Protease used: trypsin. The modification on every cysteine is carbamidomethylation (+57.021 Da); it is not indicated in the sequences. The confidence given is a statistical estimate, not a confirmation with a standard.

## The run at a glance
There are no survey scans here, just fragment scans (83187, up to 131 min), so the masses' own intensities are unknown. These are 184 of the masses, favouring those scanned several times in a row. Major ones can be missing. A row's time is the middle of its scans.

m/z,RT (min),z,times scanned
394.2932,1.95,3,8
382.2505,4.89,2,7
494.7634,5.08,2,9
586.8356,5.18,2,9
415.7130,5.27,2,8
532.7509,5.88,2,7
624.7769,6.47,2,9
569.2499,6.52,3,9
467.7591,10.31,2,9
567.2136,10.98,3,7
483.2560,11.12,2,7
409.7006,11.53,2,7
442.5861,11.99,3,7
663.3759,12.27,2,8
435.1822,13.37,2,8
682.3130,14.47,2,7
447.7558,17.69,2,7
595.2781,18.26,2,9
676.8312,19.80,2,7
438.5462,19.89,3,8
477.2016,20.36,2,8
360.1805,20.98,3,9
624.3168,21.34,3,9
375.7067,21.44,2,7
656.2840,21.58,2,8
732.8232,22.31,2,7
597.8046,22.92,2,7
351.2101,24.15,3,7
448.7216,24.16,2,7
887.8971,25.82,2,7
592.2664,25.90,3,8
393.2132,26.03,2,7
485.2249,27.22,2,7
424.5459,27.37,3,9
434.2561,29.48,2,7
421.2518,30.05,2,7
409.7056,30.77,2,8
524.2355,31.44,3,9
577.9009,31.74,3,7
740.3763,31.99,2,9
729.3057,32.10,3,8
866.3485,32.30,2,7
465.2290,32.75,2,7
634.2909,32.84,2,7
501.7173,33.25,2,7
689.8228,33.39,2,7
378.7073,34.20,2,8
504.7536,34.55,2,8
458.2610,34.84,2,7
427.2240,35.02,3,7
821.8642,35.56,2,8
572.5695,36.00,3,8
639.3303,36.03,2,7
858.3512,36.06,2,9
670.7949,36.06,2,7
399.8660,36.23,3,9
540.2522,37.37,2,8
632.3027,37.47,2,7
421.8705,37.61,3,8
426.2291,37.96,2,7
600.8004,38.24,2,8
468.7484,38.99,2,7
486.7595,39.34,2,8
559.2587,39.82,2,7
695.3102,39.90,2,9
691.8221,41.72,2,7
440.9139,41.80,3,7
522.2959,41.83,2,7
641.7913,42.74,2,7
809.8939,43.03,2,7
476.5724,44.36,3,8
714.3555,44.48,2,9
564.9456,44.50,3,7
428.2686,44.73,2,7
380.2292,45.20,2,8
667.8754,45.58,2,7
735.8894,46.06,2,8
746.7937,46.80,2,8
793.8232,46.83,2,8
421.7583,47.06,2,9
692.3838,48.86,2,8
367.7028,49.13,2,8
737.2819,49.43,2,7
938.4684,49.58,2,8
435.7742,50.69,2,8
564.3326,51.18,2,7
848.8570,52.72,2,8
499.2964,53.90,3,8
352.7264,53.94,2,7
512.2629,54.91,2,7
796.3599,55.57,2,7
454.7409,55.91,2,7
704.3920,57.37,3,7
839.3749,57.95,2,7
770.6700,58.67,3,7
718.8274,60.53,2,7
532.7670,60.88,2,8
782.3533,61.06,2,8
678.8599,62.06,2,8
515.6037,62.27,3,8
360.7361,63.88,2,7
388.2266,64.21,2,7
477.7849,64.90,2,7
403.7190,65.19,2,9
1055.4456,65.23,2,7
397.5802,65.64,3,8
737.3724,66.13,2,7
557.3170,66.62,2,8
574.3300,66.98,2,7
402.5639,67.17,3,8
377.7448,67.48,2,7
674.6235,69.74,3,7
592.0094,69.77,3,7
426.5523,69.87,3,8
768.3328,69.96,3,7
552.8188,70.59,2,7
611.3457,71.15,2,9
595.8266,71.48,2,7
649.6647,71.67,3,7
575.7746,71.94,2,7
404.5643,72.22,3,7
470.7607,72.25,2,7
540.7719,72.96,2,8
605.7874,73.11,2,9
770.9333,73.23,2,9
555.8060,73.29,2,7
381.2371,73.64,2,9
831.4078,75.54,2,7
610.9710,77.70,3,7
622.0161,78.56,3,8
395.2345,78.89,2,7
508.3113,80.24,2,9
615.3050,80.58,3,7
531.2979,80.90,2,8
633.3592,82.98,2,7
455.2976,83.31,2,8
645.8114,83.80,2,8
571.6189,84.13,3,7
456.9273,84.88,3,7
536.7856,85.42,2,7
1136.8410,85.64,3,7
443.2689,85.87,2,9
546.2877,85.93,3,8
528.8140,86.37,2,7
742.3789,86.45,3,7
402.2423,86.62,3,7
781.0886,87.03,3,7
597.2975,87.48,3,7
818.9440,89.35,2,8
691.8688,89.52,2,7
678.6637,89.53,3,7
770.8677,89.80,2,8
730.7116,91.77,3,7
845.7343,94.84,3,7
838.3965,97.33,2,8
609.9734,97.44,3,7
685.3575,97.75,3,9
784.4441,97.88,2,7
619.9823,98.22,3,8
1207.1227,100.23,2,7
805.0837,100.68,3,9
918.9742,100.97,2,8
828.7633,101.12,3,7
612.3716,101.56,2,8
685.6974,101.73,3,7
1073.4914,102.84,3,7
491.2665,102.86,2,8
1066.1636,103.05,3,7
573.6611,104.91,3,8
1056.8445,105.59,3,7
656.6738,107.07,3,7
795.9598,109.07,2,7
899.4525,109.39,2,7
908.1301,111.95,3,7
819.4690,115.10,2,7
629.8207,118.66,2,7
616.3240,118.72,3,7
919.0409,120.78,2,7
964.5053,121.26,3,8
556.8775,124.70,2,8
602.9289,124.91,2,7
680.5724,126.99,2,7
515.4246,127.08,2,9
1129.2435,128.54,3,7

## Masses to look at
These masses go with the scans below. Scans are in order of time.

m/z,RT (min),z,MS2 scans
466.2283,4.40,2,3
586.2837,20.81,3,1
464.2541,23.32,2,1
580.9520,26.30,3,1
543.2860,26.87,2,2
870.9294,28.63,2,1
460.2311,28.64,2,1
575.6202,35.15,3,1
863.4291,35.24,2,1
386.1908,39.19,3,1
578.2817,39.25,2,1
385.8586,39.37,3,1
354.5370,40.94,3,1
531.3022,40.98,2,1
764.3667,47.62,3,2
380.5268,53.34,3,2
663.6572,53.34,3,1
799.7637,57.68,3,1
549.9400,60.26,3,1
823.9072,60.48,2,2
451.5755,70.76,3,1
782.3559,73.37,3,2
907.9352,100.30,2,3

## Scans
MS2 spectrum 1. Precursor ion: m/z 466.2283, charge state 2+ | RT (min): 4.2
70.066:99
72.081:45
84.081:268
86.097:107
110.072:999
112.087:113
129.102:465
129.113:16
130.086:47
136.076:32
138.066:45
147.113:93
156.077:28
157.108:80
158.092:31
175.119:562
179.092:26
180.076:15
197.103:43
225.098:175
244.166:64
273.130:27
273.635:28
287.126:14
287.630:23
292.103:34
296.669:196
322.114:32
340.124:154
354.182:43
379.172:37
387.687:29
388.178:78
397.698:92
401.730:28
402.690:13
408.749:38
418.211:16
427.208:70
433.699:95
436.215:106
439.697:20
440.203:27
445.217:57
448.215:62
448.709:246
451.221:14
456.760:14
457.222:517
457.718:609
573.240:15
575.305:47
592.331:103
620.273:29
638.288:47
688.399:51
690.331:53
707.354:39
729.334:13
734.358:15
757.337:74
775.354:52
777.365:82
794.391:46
Proposed sequence: HSDNFRR (confidence 0.95)
Peak identities: 175.119 y1, 592.331 y4, 296.669 y4 2+, 707.354 y5, 354.182 y5 2+, 794.391 y6, 397.698 y6 2+, 225.098 b2, 340.124 b3, 757.337 b6, 379.172 b6 2+, 157.108 y1-H2O, 158.092 y1-NH3, 575.305 y4-NH3, 690.331 y5-NH3, 777.365 y6-NH3, 322.114 b3-H2O, 197.103 a2, 457.222 parent-H2O 2+, 457.718 parent-NH3 2+, 110.072 H immonium, 112.087 R-NH3 immonium, 129.113 R immonium

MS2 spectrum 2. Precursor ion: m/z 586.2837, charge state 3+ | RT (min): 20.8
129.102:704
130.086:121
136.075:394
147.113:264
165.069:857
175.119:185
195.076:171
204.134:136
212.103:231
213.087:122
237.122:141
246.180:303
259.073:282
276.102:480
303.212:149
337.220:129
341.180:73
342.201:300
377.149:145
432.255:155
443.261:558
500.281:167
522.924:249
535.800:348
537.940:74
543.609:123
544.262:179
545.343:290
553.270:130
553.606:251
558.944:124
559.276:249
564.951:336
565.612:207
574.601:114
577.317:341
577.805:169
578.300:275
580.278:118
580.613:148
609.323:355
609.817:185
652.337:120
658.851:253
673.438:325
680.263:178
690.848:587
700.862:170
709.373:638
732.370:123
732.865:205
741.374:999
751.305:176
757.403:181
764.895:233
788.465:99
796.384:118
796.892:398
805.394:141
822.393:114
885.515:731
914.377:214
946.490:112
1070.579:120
Proposed sequence: M(+15.99)QTYM(+15.99)ANPDKIERK (confidence 0.99)
Peak identities: 147.113 y1, 303.212 y2, 432.255 y3, 545.343 y4, 673.438 y5, 337.220 y5 2+, 788.465 y6, 885.515 y7, 443.261 y7 2+, 500.281 y8 2+, 1070.579 y9, 535.800 y9 2+, 609.323 y10 2+, 690.848 y11 2+, 741.374 y12 2+, 805.394 y13 2+, 276.102 b2, 377.149 b3, 129.102 y1-H2O, 130.086 y1-NH3, 577.317 y10-CH4SO 2+, 658.851 y11-CH4SO 2+, 709.373 y12-CH4SO 2+, 732.370 y12-H2O 2+, 732.865 y12-NH3 2+, 796.384 y13-H2O 2+, 796.892 y13-NH3 2+, 212.103 b2-CH4SO, 259.073 b2-NH3, 564.951 parent-CH4SO 3+, 580.278 parent-H2O 3+, 580.613 parent-NH3 3+, 213.087 internal PD, 341.180 internal PDK, 136.075 Y immonium

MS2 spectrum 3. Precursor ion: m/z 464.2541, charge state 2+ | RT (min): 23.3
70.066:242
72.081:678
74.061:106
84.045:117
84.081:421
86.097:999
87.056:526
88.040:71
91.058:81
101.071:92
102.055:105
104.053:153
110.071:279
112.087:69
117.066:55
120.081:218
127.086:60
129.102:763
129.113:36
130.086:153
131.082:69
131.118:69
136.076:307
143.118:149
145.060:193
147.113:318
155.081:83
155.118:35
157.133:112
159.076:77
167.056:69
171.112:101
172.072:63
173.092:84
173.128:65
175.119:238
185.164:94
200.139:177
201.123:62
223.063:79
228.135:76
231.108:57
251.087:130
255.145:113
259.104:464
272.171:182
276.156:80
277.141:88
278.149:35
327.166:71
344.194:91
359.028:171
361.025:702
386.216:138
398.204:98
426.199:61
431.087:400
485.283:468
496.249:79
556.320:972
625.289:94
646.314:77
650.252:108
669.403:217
Proposed sequence: SGNIAVNPR (confidence 0.99)
Peak identities: 175.119 y1, 272.171 y2, 386.216 y3, 485.283 y4, 556.320 y5, 669.403 y6, 145.060 b2, 259.104 b3, 255.145 y2-NH3, 426.199 b5-NH3, 117.066 a2, 231.108 a3, 143.118 internal AV-CO, 171.112 internal AV, 172.072 internal GN, 200.139 internal NI-CO, 228.135 internal NI, 70.066 P immonium, 72.081 V immonium, 86.097 L/I immonium, 87.056 N immonium, 112.087 R-NH3 immonium, 129.113 R immonium

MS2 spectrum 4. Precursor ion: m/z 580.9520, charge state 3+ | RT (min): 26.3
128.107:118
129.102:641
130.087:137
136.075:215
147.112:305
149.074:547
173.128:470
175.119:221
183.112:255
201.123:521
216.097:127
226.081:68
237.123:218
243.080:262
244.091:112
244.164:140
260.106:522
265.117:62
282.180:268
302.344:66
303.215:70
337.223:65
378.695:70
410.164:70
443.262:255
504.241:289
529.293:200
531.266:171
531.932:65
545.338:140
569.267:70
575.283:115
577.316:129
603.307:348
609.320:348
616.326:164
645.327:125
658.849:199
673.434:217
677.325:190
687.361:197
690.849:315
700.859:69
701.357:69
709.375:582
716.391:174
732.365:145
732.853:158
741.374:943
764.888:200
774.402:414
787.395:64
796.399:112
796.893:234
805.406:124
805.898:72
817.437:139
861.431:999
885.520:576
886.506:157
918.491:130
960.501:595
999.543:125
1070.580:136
Against scan 2, the neutral mass is about 16.00 Da lighter. Recurring here: scan 2's y5 2+, y7, y7 2+, y9, y10 2+, y11 2+, y12 2+ and y13 2+. Moved by the same mass: scan 2's b2 to 260.106.
Proposed sequence: MQTYM(+15.99)ANPDKIERK (confidence 0.99)
Peak identities: 147.112 y1, 303.215 y2, 545.338 y4, 673.434 y5, 337.223 y5 2+, 885.520 y7, 443.262 y7 2+, 999.543 y8, 1070.580 y9, 609.320 y10 2+, 690.849 y11 2+, 741.374 y12 2+, 805.406 y13 2+, 260.106 b2, 129.102 y1-H2O, 130.087 y1-NH3, 577.316 y10-CH4SO 2+, 658.849 y11-CH4SO 2+, 709.375 y12-CH4SO 2+, 732.365 y12-H2O 2+, 732.853 y12-NH3 2+, 796.399 y13-H2O 2+, 796.893 y13-NH3 2+, 243.080 b2-NH3, 575.283 parent-NH3 3+, 136.075 Y immonium

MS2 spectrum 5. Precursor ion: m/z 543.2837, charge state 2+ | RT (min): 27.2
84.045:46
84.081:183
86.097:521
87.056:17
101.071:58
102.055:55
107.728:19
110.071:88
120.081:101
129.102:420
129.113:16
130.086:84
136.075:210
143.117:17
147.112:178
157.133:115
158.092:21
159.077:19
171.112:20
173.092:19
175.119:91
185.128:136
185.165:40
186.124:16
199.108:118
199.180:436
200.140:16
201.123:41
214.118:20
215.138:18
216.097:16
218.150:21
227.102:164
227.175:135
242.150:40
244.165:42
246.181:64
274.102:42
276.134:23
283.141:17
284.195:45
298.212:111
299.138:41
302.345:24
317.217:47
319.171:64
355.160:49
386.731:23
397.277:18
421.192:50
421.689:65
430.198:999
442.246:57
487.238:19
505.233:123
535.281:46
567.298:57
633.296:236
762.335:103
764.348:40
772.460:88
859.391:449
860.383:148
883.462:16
Proposed sequence: LIPEQGEGSR (confidence 0.90)
Peak identities: 175.119 y1, 319.171 y3, 505.233 y5, 633.296 y6, 762.335 y7, 859.391 y8, 430.198 y8 2+, 227.175 b2, 158.092 y1-NH3, 421.192 y8-H2O 2+, 421.689 y8-NH3 2+, 199.180 a2, 199.108 internal PE-CO, 227.102 internal PE, 274.102 internal EGS, 355.160 internal PEQ, 84.045 E-H2O immonium, 86.097 L/I immonium, 101.071 Q immonium, 102.055 E immonium, 129.113 R immonium

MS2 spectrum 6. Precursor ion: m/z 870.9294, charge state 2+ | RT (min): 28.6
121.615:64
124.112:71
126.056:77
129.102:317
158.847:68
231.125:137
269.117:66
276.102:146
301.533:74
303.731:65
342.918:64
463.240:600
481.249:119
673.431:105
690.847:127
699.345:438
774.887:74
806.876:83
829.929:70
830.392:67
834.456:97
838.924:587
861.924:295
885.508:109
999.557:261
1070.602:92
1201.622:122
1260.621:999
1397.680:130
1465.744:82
The same neutral mass as scan 4, in a different charge state, but 2 min later. A modification may sit on another residue here, which would move the fragments between the two sites. The peaks in common include scan 4's y5, y7, y8 and y9.
Proposed sequence: M(+15.99)QTYMANPDKIERK (confidence 0.90)
Peak identities: 673.431 y5, 885.508 y7, 999.557 y8, 1070.602 y9, 1201.622 y10, 1465.744 y12, 276.102 b2, 129.102 y1-H2O, 838.924 parent-CH4SO 2+, 861.924 parent-H2O 2+

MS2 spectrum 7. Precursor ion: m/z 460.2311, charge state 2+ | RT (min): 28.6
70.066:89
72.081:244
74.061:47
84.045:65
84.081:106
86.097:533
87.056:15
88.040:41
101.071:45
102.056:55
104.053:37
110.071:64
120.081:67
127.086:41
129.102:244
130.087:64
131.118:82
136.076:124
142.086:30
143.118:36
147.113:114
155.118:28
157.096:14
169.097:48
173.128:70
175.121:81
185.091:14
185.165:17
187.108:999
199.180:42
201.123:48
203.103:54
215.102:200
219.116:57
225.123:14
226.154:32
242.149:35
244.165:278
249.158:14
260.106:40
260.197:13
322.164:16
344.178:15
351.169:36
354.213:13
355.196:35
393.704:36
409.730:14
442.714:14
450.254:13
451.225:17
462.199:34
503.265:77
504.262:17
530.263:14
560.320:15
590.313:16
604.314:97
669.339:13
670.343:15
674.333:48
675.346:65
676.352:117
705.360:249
Proposed sequence: DVTTMQPK (confidence 0.85); anything else (confidence 0.15)
Peak identities: 147.113 y1, 244.165 y2, 503.265 y4, 604.314 y5, 705.360 y6, 215.102 b2, 129.102 y1-H2O, 130.087 y1-NH3, 226.154 y2-H2O, 354.213 y3-H2O, 355.196 y3-NH3, 344.178 y6-H2O 2+, 88.040 a1, 187.108 a2, 451.225 parent-H2O 2+, 173.128 internal VT-CO, 185.091 internal TT-H2O, 201.123 internal VT, 203.103 internal TT, 260.106 internal MQ, 462.199 internal TTMQ, 70.066 P immonium, 72.081 V immonium, 74.061 T immonium, 84.045 Q-NH3 immonium, 84.081 K-NH3 immonium, 101.071 Q immonium, 104.053 M immonium

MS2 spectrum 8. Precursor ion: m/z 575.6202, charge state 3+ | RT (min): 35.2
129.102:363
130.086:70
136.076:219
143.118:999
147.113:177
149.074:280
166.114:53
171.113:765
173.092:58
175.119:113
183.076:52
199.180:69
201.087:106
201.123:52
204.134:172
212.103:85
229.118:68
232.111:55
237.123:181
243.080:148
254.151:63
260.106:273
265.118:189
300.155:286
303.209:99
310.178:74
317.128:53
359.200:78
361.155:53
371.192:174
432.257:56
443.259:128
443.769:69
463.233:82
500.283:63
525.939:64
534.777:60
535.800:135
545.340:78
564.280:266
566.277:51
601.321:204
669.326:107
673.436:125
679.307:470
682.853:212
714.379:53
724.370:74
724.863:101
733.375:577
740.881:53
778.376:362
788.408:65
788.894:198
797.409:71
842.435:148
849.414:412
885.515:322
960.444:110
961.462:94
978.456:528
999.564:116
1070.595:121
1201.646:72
Compared with scan 4, the neutral mass is about 16.00 Da lighter. Shared peaks include that scan's b2, y1, y4, y5, y7, y7 2+, y8 and y9. Shifted by that mass, divided by the ion's charge: that scan's y10 2+ to 601.321, y11 2+ to 682.853, y12 2+ to 733.375, y13 2+ to 797.409.
Proposed sequence: MQTYMANPDKIERK (confidence 0.99)
Peak identities: 147.113 y1, 432.257 y3, 545.340 y4, 673.436 y5, 885.515 y7, 443.259 y7 2+, 999.564 y8, 500.283 y8 2+, 1070.595 y9, 535.800 y9 2+, 1201.646 y10, 601.321 y10 2+, 682.853 y11 2+, 733.375 y12 2+, 797.409 y13 2+, 260.106 b2, 361.155 b3, 129.102 y1-H2O, 130.086 y1-NH3, 724.370 y12-H2O 2+, 724.863 y12-NH3 2+, 788.408 y13-H2O 2+, 788.894 y13-NH3 2+, 243.080 b2-NH3, 232.111 a2, 317.128 internal MAN, 136.076 Y immonium

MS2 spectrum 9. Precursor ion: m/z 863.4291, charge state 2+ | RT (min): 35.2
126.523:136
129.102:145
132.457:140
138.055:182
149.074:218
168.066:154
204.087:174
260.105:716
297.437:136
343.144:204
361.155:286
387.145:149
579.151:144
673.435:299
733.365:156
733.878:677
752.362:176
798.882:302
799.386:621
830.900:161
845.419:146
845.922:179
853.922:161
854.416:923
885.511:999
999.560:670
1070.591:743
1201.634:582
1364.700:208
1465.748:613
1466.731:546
Proposed sequence: MQTYMANPDKIERK at M+1 (confidence 0.99)
Peak identities: 673.435 y5, 885.511 y7, 999.560 y8, 1070.591 y9, 1201.634 y10, 1364.700 y11, 1465.748 y12, 733.365 y12 2+, 260.105 b2, 361.155 b3, 129.102 y1-H2O, 343.144 b3-H2O, 853.922 parent-H2O 2+, 854.416 parent-NH3 2+

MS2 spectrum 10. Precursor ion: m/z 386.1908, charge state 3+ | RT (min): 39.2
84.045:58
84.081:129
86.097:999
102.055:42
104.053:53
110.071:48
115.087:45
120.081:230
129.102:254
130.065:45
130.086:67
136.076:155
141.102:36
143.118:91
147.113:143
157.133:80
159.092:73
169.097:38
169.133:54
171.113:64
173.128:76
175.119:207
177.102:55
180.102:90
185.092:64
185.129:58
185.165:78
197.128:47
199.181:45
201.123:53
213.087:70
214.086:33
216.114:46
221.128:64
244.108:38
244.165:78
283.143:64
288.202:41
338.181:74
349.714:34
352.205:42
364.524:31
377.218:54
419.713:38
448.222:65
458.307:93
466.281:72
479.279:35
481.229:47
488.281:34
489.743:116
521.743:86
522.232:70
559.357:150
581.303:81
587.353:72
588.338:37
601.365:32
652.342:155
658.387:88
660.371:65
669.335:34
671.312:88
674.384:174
Proposed sequence: IM(+15.99)GWADKYR at M+1 (confidence 0.98)
Peak identities: 175.119 y1, 338.181 y2, 466.281 y3, 581.303 y4, 652.342 y5, 419.713 y6 2+, 448.222 y7 2+, 521.743 y8 2+, 489.743 y8-CH4SO 2+, 197.128 b2-CH4SO, 364.524 parent-CH4SO 3+, 84.081 K-NH3 immonium, 86.097 L/I immonium, 104.053 M immonium, 136.076 Y immonium, 159.092 W immonium

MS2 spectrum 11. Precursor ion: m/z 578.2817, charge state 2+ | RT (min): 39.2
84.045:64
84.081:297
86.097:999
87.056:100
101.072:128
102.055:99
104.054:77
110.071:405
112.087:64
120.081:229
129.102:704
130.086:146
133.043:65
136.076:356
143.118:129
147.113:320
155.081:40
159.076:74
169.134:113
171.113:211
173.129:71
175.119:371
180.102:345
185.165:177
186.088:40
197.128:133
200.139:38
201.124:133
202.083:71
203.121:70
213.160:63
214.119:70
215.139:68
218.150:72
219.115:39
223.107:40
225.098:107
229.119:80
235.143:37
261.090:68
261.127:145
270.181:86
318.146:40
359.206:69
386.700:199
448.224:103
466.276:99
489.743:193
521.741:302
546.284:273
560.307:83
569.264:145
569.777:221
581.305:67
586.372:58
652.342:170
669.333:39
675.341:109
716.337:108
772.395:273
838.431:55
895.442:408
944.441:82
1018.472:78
Proposed sequence: IM(+15.99)GWADKYR (confidence 0.90)
Peak identities: 175.119 y1, 466.276 y3, 581.305 y4, 652.342 y5, 895.442 y7, 448.224 y7 2+, 521.741 y8 2+, 261.127 b2, 318.146 b3, 489.743 y8-CH4SO 2+, 197.128 b2-CH4SO, 546.284 parent-CH4SO 2+, 569.777 parent-NH3 2+, 84.081 K-NH3 immonium, 86.097 L/I immonium, 104.054 M immonium, 112.087 R-NH3 immonium, 136.076 Y immonium

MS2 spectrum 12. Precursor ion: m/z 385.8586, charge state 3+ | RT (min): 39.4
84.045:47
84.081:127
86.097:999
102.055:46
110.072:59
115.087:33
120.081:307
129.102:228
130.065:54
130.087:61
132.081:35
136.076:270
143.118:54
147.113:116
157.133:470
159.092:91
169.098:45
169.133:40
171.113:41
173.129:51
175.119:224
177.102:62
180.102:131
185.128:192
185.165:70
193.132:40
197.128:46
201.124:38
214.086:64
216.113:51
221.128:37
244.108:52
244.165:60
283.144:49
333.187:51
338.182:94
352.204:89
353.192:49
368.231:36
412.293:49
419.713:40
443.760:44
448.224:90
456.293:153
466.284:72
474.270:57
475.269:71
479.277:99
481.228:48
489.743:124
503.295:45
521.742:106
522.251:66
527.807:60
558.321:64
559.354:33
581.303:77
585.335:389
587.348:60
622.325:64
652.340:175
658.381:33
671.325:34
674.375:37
The same neutral mass as scan 11, at another charge and at about the same time. Shared peaks include scan 11's y1, y4, y5, y7 2+ and y8 2+.
Proposed sequence: IM(+15.99)GWADKYR (confidence 0.99)
Peak identities: 175.119 y1, 338.182 y2, 581.303 y4, 652.340 y5, 419.713 y6 2+, 448.224 y7 2+, 521.742 y8 2+, 489.743 y8-CH4SO 2+, 197.128 b2-CH4SO, 84.081 K-NH3 immonium, 86.097 L/I immonium, 136.076 Y immonium, 159.092 W immonium

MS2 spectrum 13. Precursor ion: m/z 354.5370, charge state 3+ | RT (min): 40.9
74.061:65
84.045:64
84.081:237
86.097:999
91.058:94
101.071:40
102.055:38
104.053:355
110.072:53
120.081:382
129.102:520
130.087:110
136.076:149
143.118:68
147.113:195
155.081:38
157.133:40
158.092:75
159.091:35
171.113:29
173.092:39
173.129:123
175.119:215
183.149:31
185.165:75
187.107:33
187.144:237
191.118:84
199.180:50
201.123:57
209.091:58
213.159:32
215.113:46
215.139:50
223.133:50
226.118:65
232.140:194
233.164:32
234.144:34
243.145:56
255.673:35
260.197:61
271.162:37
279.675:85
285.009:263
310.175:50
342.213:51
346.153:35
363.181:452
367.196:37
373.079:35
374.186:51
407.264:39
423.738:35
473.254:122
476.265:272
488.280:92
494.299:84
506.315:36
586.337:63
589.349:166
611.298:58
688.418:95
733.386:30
Proposed sequence: MNKVILMGR (confidence 0.99)
Peak identities: 175.119 y1, 232.140 y2, 363.181 y3, 476.265 y4, 589.349 y5, 688.418 y6, 374.186 b3, 473.254 b4, 586.337 b5, 158.092 y1-NH3, 215.113 y2-NH3, 346.153 y3-NH3, 185.165 internal VI-CO, 213.159 internal VI, 243.145 internal NK, 342.213 internal NKV, 84.081 K-NH3 immonium, 86.097 L/I immonium, 104.053 M immonium

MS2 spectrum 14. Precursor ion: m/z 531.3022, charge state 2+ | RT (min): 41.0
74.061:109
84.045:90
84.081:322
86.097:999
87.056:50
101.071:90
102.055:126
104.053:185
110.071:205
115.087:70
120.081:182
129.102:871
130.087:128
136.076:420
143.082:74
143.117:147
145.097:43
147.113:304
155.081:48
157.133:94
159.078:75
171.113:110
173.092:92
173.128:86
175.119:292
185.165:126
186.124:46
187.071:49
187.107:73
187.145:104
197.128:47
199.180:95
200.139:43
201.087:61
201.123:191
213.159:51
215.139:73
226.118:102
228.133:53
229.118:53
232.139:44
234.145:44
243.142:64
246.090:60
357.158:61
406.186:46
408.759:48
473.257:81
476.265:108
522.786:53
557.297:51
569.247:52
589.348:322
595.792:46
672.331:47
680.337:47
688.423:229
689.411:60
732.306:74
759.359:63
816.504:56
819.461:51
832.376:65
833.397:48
Same neutral mass as scan 13, at another charge and at about the same time. Shared peaks include scan 13's b4, y1, y2, y4, y5 and y6.
Proposed sequence: MNKVILMGR (confidence 0.99)
Peak identities: 175.119 y1, 232.139 y2, 476.265 y4, 589.348 y5, 688.423 y6, 816.504 y7, 408.759 y7 2+, 246.090 b2, 473.257 b4, 357.158 b3-NH3, 522.786 parent-NH3 2+, 84.081 K-NH3 immonium, 86.097 L/I immonium, 87.056 N immonium, 104.053 M immonium

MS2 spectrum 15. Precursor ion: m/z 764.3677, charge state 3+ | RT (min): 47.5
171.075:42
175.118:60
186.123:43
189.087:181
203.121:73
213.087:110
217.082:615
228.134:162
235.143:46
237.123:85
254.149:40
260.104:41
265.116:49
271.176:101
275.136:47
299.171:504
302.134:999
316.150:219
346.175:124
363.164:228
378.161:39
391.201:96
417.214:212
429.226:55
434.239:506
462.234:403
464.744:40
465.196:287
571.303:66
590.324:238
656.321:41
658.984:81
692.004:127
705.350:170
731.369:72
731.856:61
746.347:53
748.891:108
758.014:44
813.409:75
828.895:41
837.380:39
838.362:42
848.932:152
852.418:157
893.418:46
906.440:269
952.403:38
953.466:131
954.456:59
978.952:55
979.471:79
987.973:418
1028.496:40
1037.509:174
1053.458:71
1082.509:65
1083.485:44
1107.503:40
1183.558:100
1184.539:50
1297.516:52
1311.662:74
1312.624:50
Proposed sequence: SEVYDAEGKKTETFDGSISAR at M+1 (confidence 0.90)
Peak identities: 175.118 y1, 590.324 y6, 705.350 y7, 852.418 y8, 953.466 y9, 1082.509 y10, 1183.558 y11, 1311.662 y12, 748.891 y14 2+, 813.409 y15 2+, 848.932 y16 2+, 906.440 y17 2+, 987.973 y18 2+, 658.984 y18 3+, 1037.509 y19 2+, 692.004 y19 3+, 217.082 b2, 316.150 b3, 1028.496 y19-H2O 2+, 189.087 a2

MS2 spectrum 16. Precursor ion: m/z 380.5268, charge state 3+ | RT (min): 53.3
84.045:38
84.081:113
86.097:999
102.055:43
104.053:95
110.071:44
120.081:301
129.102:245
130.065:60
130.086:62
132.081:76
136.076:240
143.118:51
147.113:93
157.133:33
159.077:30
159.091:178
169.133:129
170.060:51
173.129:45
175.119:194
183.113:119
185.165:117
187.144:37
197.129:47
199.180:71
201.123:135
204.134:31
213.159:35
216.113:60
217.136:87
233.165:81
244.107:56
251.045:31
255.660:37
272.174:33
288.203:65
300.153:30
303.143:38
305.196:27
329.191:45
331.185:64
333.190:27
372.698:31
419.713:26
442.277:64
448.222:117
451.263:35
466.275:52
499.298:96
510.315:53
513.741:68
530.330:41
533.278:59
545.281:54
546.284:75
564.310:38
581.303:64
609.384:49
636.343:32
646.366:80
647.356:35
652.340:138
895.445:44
Compared with scan 11, the neutral mass is about 15.99 Da lighter. The peaks in common include scan 11's y1, y3, y4, y5, y7 and y7 2+. Moved by the same mass, divided by the ion's charge: scan 11's y8 2+ to 513.741.
Proposed sequence: IMGWADKYR (confidence 0.99)
Peak identities: 175.119 y1, 466.275 y3, 581.303 y4, 652.340 y5, 419.713 y6 2+, 895.445 y7, 448.222 y7 2+, 513.741 y8 2+, 217.136 a2, 216.113 internal GW-CO, 244.107 internal GW, 84.081 K-NH3 immonium, 86.097 L/I immonium, 104.053 M immonium, 136.076 Y immonium, 159.091 W immonium

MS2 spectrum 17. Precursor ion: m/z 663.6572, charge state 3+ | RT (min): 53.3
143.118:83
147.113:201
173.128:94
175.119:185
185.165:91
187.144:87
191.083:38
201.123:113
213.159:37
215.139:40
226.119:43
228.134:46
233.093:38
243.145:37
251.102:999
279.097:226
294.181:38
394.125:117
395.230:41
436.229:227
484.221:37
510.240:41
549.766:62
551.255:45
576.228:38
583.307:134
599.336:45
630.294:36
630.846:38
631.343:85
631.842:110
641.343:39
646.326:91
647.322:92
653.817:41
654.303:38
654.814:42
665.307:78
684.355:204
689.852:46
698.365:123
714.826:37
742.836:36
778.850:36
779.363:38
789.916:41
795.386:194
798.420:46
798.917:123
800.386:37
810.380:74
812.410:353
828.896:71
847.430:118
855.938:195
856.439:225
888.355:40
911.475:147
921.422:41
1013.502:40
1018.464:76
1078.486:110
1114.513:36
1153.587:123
Proposed sequence: not identified

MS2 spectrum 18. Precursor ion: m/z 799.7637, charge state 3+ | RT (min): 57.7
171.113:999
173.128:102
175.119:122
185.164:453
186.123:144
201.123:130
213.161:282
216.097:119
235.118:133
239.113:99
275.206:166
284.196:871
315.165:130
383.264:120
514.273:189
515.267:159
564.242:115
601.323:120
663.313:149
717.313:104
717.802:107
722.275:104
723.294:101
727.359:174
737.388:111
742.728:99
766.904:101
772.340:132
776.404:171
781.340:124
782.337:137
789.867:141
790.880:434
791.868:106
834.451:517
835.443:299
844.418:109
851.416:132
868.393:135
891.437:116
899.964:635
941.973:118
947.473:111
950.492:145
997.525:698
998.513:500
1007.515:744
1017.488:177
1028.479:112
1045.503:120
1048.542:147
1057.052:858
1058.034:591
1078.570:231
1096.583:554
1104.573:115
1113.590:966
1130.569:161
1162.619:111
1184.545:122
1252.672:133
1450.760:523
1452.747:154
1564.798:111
Proposed sequence: AVIVNTPHNPTGVVYSEETIKK at M+1 (confidence 0.99)
Peak identities: 275.206 y2, 834.451 y7, 997.525 y8, 1096.583 y9, 1252.672 y11, 1450.760 y13, 1564.798 y14, 899.964 y16 2+, 950.492 y17 2+, 1007.515 y18 2+, 1057.052 y19 2+, 1113.590 y20 2+, 742.728 y20 3+, 171.113 b2, 284.196 b3, 383.264 b4, 601.323 b12 2+, 1078.570 y9-H2O, 941.973 y17-NH3 2+, 998.513 y18-H2O 2+, 1048.542 y19-NH3 2+, 1104.573 y20-H2O 2+, 185.164 internal VI-CO, 213.161 internal VI, 216.097 internal NT, 235.118 internal PH, 315.165 internal VNT

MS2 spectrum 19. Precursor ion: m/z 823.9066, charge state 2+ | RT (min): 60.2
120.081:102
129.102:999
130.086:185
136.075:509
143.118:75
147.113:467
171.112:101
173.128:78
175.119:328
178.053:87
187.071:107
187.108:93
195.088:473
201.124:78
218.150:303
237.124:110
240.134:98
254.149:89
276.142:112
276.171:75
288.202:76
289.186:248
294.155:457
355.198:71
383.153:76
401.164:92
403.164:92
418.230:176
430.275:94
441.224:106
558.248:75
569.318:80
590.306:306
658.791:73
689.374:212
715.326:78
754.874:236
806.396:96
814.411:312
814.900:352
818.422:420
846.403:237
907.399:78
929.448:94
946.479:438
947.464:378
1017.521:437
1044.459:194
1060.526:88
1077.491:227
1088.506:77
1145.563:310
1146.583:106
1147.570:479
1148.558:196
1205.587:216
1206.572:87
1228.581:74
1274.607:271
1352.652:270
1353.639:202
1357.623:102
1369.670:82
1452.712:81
Proposed sequence: HGVFKDMNDAIEAAK at M+1 (confidence 0.99)
Peak identities: 147.113 y1, 218.150 y2, 289.186 y3, 418.230 y4, 1077.491 y10, 1205.587 y11, 1352.652 y12, 754.874 y14 2+, 195.088 b2, 294.155 b3, 441.224 b4, 569.318 b5, 1044.459 b9, 558.248 b10 2+, 1228.581 b11, 1357.623 b12, 129.102 y1-H2O, 130.086 y1-NH3, 201.124 y2-NH3, 276.142 b3-H2O, 814.900 parent-NH3 2+, 120.081 F immonium

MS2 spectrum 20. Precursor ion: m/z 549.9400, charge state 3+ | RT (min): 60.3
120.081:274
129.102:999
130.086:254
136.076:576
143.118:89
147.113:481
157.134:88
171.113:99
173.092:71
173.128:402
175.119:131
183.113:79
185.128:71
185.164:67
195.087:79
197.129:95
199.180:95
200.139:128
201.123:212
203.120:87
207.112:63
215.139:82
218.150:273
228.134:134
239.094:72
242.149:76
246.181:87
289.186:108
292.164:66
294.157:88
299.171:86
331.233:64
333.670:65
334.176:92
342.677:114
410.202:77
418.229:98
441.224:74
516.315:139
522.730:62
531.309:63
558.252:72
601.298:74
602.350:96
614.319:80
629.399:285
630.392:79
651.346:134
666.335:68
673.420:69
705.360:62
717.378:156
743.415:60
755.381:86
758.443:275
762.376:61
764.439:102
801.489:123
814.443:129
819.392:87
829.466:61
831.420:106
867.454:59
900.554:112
Proposed sequence: HGVFKDMNDAIEAAK at M+2 (confidence 0.99)
Peak identities: 147.113 y1, 218.150 y2, 289.186 y3, 418.229 y4, 531.309 y5, 602.350 y6, 717.378 y7, 831.420 y8, 195.087 b2, 294.157 b3, 441.224 b4, 342.677 b6 2+, 522.730 b9 2+, 558.252 b10 2+, 129.102 y1-H2O, 130.086 y1-NH3, 200.139 y2-H2O, 201.123 y2-NH3, 666.335 b6-H2O, 333.670 b6-H2O 2+, 120.081 F immonium

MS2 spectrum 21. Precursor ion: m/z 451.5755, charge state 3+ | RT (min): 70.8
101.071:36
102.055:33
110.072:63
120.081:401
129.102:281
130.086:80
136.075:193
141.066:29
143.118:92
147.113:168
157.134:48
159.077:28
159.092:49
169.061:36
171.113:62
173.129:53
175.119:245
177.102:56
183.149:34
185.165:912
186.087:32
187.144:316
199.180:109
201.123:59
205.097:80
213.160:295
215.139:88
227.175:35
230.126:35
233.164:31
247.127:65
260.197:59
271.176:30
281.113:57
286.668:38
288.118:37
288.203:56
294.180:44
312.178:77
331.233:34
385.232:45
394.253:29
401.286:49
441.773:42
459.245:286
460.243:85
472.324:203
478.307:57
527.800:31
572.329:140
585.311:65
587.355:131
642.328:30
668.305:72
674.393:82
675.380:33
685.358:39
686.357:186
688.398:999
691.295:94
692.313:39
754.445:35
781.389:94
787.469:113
Proposed sequence: KGFYDGLIFHR (confidence 0.99)
Peak identities: 175.119 y1, 312.178 y2, 459.245 y3, 230.126 y3 2+, 572.329 y4, 286.668 y4 2+, 668.305 b6, 781.389 b7, 110.072 H immonium, 120.081 F immonium, 136.075 Y immonium

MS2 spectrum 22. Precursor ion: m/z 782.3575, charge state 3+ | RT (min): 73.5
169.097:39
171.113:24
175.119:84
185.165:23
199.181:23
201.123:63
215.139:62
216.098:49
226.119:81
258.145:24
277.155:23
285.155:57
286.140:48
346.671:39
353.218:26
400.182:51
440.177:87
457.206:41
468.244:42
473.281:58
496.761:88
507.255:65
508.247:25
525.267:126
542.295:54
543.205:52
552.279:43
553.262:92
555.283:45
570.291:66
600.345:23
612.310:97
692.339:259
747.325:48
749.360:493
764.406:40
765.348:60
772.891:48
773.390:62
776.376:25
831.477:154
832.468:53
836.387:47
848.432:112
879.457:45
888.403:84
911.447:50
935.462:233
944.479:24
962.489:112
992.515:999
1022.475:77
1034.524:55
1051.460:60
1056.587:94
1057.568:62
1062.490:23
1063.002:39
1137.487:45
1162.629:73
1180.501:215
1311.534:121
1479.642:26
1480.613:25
Proposed sequence: KIEGTEDDYEMVSVGPTTSMR (confidence 0.90)
Peak identities: 175.119 y1, 692.339 y6, 346.671 y6 2+, 749.360 y7, 848.432 y8, 935.462 y9, 1034.524 y10, 888.403 b8, 1051.460 b9, 1180.501 b10, 1311.534 b11, 353.218 b3-H2O, 1479.642 b13-H2O, 1480.613 b13-NH3

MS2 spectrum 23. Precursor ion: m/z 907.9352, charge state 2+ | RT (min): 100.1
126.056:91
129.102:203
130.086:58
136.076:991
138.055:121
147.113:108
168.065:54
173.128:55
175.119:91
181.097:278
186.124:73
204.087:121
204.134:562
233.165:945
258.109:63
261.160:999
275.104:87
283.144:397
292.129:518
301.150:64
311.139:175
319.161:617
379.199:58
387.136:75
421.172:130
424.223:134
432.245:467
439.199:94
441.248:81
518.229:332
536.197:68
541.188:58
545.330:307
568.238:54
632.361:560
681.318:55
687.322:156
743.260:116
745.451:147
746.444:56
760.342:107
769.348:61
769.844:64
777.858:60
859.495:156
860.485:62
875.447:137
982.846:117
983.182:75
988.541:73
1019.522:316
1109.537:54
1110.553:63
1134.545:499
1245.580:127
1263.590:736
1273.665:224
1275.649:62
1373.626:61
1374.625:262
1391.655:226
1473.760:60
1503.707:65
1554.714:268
Proposed sequence: IFYQEDCNLSLLDGK (confidence 0.99)
Peak identities: 147.113 y1, 204.134 y2, 319.161 y3, 432.245 y4, 545.330 y5, 632.361 y6, 745.451 y7, 859.495 y8, 1019.522 y9, 1134.545 y10, 1263.590 y11, 1391.655 y12, 1554.714 y13, 777.858 y13 2+, 261.160 b2, 424.223 b3, 681.318 b5, 129.102 y1-H2O, 130.086 y1-NH3, 186.124 y2-H2O, 301.150 y3-H2O, 1245.580 y11-H2O, 1373.626 y12-H2O, 1374.625 y12-NH3, 687.322 y12-H2O 2+, 769.348 y13-NH3 2+, 233.165 a2, 258.109 internal QE, 283.144 internal FY-CO, 292.129 internal YQ, 311.139 internal FY, 421.172 internal YQE, 439.199 internal FYQ, 536.197 internal YQED, 568.238 internal FYQE, 136.076 Y immonium, 769.844 y13-NH3 2+ isotope

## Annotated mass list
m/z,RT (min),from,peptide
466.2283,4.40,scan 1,HSDNFRR
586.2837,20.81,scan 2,M(+15.99)QTYM(+15.99)ANPDKIERK
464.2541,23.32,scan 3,SGNIAVNPR
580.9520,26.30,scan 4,MQTYM(+15.99)ANPDKIERK
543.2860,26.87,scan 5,LIPEQGEGSR
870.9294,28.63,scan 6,M(+15.99)QTYMANPDKIERK
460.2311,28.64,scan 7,DVTTMQPK
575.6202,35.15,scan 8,MQTYMANPDKIERK
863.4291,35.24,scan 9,MQTYMANPDKIERK at M+1
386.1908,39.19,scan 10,IM(+15.99)GWADKYR at M+1
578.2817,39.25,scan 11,IM(+15.99)GWADKYR
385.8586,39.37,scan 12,IM(+15.99)GWADKYR
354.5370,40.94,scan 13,MNKVILMGR
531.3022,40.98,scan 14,MNKVILMGR
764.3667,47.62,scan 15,SEVYDAEGKKTETFDGSISAR at M+1
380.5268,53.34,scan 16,IMGWADKYR
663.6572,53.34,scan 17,unassigned
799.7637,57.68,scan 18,AVIVNTPHNPTGVVYSEETIKK at M+1
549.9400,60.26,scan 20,HGVFKDMNDAIEAAK at M+2
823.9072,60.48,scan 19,HGVFKDMNDAIEAAK at M+1
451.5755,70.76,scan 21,KGFYDGLIFHR
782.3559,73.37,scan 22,KIEGTEDDYEMVSVGPTTSMR
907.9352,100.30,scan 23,IFYQEDCNLSLLDGK